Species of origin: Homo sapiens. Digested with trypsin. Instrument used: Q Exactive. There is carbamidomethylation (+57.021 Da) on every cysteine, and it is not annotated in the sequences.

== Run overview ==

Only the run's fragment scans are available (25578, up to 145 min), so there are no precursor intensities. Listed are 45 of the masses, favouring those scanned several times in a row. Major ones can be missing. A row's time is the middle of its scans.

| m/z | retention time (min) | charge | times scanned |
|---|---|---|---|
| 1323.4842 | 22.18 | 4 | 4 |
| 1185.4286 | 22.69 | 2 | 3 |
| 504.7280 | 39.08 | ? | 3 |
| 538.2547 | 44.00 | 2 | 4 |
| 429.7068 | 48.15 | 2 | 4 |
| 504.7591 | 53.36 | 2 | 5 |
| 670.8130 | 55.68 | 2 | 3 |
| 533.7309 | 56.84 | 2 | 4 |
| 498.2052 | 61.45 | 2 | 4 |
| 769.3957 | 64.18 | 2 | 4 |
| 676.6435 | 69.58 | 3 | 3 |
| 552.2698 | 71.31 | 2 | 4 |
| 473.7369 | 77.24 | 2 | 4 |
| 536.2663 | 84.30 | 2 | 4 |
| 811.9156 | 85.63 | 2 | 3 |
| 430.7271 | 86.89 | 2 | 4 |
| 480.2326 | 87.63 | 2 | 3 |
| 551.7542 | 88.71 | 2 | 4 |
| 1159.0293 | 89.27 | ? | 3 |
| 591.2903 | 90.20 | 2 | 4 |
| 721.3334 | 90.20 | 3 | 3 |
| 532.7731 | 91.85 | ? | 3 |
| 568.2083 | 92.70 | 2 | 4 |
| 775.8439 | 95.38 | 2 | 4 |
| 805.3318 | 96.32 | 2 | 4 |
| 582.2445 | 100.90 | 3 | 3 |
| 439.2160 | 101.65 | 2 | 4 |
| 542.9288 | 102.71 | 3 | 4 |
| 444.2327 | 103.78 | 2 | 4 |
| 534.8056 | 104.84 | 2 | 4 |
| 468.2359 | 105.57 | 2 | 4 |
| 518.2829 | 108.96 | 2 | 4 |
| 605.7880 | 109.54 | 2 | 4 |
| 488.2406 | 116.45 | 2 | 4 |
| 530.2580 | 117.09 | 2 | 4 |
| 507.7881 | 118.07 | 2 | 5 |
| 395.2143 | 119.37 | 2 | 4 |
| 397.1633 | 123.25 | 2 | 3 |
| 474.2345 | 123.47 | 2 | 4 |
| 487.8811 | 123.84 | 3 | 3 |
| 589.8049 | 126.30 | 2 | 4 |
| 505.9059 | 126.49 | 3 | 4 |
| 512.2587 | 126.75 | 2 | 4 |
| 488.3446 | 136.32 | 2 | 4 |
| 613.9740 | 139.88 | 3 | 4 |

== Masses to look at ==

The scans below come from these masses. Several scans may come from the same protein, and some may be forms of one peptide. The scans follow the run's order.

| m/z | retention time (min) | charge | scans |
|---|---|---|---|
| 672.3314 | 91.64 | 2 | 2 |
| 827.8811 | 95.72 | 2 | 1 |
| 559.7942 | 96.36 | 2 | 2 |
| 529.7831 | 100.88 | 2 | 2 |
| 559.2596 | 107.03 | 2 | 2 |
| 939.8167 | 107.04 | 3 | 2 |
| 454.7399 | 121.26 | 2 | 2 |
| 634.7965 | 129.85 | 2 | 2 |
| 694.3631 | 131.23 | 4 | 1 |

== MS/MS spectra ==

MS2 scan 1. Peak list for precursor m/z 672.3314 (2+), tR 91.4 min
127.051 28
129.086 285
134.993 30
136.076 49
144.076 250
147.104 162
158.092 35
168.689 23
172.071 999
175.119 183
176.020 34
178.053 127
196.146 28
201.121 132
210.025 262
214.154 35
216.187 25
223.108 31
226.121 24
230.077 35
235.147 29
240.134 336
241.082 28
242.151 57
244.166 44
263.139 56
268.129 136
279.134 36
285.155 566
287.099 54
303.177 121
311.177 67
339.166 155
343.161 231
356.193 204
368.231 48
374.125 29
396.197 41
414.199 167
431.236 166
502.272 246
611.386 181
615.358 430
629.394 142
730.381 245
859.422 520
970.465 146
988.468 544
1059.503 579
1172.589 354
Assignment: (carb)-QLAEEDLAQQR
Reliability: very likely
Explained peaks:
mz,ion
144.076,a1
158.092,y1-NH3
172.071,b1
175.119,y1
268.129,b2-NH3
285.155,b2
303.177,y2
339.166,b3-NH3
356.193,b3
431.236,y3
502.272,y4
615.358,y5
730.381,y6
859.422,y7
970.465,y8-H2O
988.468,y8
1059.503,y9
1172.589,y10

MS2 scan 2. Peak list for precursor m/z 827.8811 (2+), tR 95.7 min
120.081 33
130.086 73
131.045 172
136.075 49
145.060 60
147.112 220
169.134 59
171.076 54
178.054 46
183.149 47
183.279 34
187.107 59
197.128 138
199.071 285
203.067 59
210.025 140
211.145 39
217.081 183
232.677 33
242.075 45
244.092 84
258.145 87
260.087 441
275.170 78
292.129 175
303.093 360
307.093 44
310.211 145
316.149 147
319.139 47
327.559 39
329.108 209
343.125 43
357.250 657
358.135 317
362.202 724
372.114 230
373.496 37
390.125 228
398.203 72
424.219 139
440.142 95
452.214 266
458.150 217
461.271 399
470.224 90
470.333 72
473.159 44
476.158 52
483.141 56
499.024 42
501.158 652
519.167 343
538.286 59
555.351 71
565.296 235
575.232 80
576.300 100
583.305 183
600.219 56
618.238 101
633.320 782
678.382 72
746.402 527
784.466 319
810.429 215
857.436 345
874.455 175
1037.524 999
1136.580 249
Assignment: (carb)-SGDSEVYQLGDVSQK
Reliability: likely
Explained peaks:
mz,ion
130.086,y1-NH3
131.045,b1
136.075,Imm-Y
147.112,y1
187.107,int. VS
199.071,int. SE-H2O
203.067,int. DS
217.081,int. SE
242.075,int. GDS-H2O
258.145,y2-NH3
260.087,int. GDS
275.170,y2
292.129,int. YQ
303.093,b3
316.149,int. SEV
362.202,y3
372.114,b4-H2O
390.125,b4
461.271,y4
501.158,b5-H2O
519.167,b5
576.300,y5
600.219,b6-H2O
618.238,b6
633.320,y6
746.402,y7
857.436,y8-NH3
874.455,y8
1037.524,y9

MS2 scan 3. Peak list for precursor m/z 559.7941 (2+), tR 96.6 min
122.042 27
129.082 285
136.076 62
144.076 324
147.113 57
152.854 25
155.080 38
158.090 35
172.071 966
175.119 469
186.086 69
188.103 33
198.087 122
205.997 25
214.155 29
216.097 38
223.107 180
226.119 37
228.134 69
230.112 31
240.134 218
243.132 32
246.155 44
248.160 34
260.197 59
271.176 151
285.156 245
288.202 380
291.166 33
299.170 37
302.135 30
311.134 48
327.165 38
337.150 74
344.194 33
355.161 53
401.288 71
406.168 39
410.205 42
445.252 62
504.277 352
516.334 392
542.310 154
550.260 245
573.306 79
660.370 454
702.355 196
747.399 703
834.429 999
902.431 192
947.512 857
Assignment: (carb)-QLSSGVSEIR
Reliability: very likely
Explained peaks:
mz,ion
144.076,a1
158.090,y1-NH3
172.071,b1
175.119,y1
243.132,int. EI
271.176,y2-NH3
285.156,b2
288.202,y2
344.194,a3
355.161,b3-NH3
504.277,y4
660.370,y6
747.399,y7
834.429,y8
947.512,y9

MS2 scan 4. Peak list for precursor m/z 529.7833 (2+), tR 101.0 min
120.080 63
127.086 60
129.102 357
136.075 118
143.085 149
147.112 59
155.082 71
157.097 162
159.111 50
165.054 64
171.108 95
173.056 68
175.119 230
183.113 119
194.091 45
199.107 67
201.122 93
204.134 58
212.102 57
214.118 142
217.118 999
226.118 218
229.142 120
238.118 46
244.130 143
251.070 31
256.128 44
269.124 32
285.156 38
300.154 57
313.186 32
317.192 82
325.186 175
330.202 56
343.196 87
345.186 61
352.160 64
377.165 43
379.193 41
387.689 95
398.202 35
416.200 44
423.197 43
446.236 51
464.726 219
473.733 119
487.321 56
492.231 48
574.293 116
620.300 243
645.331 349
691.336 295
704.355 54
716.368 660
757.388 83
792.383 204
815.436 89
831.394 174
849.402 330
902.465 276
Assignment: (carb)-LSVAAQEAAR
Reliability: very likely
Explained peaks:
mz,ion
129.102,a1
157.097,b1
175.119,y1
226.118,b2-H2O
244.130,b2
317.192,y3
325.186,b3-H2O
343.196,b3
446.236,y4
574.293,y5
645.331,y6
716.368,y7
815.436,y8
902.465,y9

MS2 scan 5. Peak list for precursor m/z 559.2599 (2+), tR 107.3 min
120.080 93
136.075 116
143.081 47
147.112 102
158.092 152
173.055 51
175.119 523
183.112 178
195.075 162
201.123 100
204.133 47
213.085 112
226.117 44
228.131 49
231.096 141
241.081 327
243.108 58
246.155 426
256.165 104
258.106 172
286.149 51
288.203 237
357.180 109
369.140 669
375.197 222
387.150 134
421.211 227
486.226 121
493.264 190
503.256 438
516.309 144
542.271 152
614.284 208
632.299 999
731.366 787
Assignment: (carb)-ALEEEQEAR
Reliability: very likely
Explained peaks:
mz,ion
158.092,y1-NH3
175.119,y1
228.131,b2
246.155,y2
258.106,int. EQ
357.180,b3
369.140,int. EEQ-H2O
375.197,y3
387.150,int. EEQ
503.256,y4
614.284,y5-H2O
632.299,y5

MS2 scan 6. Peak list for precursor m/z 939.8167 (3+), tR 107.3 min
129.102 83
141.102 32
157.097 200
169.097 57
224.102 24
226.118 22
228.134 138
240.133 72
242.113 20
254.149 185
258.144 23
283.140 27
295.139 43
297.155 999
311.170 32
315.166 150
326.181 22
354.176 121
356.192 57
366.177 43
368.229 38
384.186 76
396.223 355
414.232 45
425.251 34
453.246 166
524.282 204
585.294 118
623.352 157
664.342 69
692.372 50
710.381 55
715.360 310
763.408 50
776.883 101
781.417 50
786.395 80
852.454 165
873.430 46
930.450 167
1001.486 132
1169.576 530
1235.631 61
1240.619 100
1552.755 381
Assignment: (carb)-LASVPAGGAVAVSAAPGSAAPAAGSAPAAAEEK
Reliability: toss-up
Explained peaks:
mz,ion
129.102,a1
141.102,int. PA-CO
157.097,b1
169.097,int. PA
224.102,int. PGS-H2O
226.118,int. PAG
228.134,b2
240.133,int. AAP
242.113,int. PGS
258.144,y2-H2O
283.140,int. PAGG
297.155,b3-H2O
311.170,int. AAPA
315.166,b3
354.176,int. PAGGA
384.186,int. PGSAA
396.223,b4-H2O
414.232,b4
453.246,int. PAGGAV
585.294,y13²⁺
715.360,y7
776.883,y18²⁺
786.395,y8
873.430,y9
930.450,y10
1001.486,y11
1169.576,y13
1240.619,y14
1552.755,y18

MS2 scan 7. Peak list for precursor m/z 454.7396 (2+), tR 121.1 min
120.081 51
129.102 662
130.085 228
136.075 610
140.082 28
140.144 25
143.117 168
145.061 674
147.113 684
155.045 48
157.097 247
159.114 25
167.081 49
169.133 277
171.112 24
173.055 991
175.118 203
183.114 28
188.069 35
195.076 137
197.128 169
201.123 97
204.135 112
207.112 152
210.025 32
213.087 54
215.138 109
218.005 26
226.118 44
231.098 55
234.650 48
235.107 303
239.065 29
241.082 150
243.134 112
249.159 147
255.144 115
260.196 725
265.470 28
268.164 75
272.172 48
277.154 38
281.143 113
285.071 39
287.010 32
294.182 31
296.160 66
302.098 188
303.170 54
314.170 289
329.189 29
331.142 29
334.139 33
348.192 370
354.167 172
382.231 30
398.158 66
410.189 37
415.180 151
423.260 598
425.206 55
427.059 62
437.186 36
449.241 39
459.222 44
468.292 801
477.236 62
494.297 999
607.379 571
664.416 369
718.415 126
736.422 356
Assignment: (carb)-EELAYLK
Reliability: very likely
Explained peaks:
mz,ion
129.102,y1-H2O
130.085,y1-NH3
136.075,Imm-Y
145.061,a1
147.113,y1
173.055,b1
207.112,int. AY-CO
215.138,int. EL-CO
235.107,int. AY
243.134,int. EL
249.159,int. YL-CO
260.196,y2
277.154,int. YL
296.160,int. ELA-H2O
302.098,b2
314.170,int. ELA
348.192,int. LAY
415.180,b3
423.260,y3
477.236,int. ELAY
494.297,y4
607.379,y5
718.415,y6-H2O
736.422,y6

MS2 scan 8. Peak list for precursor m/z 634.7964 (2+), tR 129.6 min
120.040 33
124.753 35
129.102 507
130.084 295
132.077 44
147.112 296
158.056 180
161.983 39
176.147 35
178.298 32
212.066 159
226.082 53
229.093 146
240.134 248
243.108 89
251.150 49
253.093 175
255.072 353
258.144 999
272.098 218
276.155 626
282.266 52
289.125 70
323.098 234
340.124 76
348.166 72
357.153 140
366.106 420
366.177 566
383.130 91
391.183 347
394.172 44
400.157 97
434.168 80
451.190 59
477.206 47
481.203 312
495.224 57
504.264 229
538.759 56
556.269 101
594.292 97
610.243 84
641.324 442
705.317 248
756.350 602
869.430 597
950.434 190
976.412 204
Assignment: (carb)-NNQIDHIDEK
Reliability: very likely
Explained peaks:
mz,ion
129.102,y1-H2O
130.084,y1-NH3
147.112,y1
158.056,b1
243.108,int. NQ
251.150,int. HI
253.093,int. DH
255.072,b2-NH3
258.144,y2-H2O
272.098,b2
276.155,y2
366.177,int. IDH
383.130,b3-NH3
391.183,y3
400.157,b3
481.203,int. DHID
495.224,b4-H2O
504.264,y4
556.269,y9²⁺
641.324,y5
756.350,y6
869.430,y7
976.412,b8-NH3

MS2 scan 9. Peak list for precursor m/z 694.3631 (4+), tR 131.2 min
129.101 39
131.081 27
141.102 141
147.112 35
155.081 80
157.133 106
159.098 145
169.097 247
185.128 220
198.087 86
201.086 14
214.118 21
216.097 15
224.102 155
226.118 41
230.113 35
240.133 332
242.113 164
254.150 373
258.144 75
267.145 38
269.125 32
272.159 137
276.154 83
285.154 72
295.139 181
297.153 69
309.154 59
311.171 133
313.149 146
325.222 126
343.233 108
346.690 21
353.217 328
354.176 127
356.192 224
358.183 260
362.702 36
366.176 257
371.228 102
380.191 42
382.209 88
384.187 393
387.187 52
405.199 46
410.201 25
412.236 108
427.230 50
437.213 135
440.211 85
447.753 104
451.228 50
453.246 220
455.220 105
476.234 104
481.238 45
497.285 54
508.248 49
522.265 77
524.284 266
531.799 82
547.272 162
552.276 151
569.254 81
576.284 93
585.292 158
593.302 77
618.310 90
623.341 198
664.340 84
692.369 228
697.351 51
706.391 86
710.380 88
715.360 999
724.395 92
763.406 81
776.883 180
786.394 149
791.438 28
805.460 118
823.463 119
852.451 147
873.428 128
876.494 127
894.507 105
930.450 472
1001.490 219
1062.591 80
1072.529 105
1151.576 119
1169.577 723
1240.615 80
Assignment: LASVPAGGAVAVSAAPGSAAPAAGSAPAAAEEK
Reliability: near certain
Explained peaks:
mz,ion
129.101,y1-H2O
141.102,int. PA-CO
147.112,y1
155.081,int. PG
157.133,a2
169.097,int. PA
185.128,b2
198.087,int. GSA-H2O
201.086,int. AE
214.118,int. AAA
216.097,int. GSA
224.102,int. PGS-H2O
226.118,int. PAG
230.113,int. SAA
240.133,int. AAP
242.113,int. PGS
254.150,b3-H2O
258.144,y2-H2O
272.159,b3
276.154,y2
285.154,int. GGAV
297.153,int. AAPG
311.171,int. AAPA
313.149,int. APGS
343.233,a4
353.217,b4-H2O
354.176,int. PAGGA
358.183,y7²⁺
371.228,b4
384.187,int. PGSAA
387.187,y3-H2O
405.199,y3
437.213,y9²⁺
440.211,int. PAAAE
453.246,int. PAGGAV
455.220,int. PAAGSA
476.234,y4
481.238,int. PGSAAP
547.272,y5
569.254,int. PAAAEE
576.284,y13-H2O²⁺
585.292,y13²⁺
618.310,y6
697.351,y7-H2O
706.391,b9-H2O
715.360,y7
724.395,b9
776.883,y18²⁺
786.394,y8
805.460,b10-H2O
823.463,b10
873.428,y9
876.494,b11-H2O
894.507,b11
930.450,y10
1001.490,y11
1062.591,b13-H2O
1072.529,y12
1151.576,y13-H2O
1169.577,y13
1240.615,y14

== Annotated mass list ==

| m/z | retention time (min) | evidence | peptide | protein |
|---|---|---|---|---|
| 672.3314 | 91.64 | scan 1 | (carb)-QLAEEDLAQQR | PLEC |
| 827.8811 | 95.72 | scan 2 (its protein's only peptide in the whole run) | (carb)-SGDSEVYQLGDVSQK (uncertain) | SSBP1, if the peptide is right (rests on one peptide) |
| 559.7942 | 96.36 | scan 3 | (carb)-QLSSGVSEIR | HSPB1 |
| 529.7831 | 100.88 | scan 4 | (carb)-LSVAAQEAAR | PLEC |
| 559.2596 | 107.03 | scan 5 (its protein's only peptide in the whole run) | (carb)-ALEEEQEAR | MYH14 (rests on one peptide) |
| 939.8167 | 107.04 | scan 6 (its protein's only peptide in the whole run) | (carb)-LASVPAGGAVAVSAAPGSAAPAAGSAPAAAEEK (only a guess) | RPLP2, if the peptide is right (rests on one peptide) |
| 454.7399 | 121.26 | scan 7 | (carb)-EELAYLK | KRT19 (or a close relative) |
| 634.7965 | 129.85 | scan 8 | (carb)-NNQIDHIDEK | LUM |
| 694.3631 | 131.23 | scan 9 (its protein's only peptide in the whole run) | LASVPAGGAVAVSAAPGSAAPAAGSAPAAAEEK | RPLP2 (rests on one peptide) |

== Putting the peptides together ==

- Scans 1 and 4: 2 peptides of Plectin (PLEC, Q15149). These scans cover residues 2420-2429 and 2432-2442 of its 4684 residues.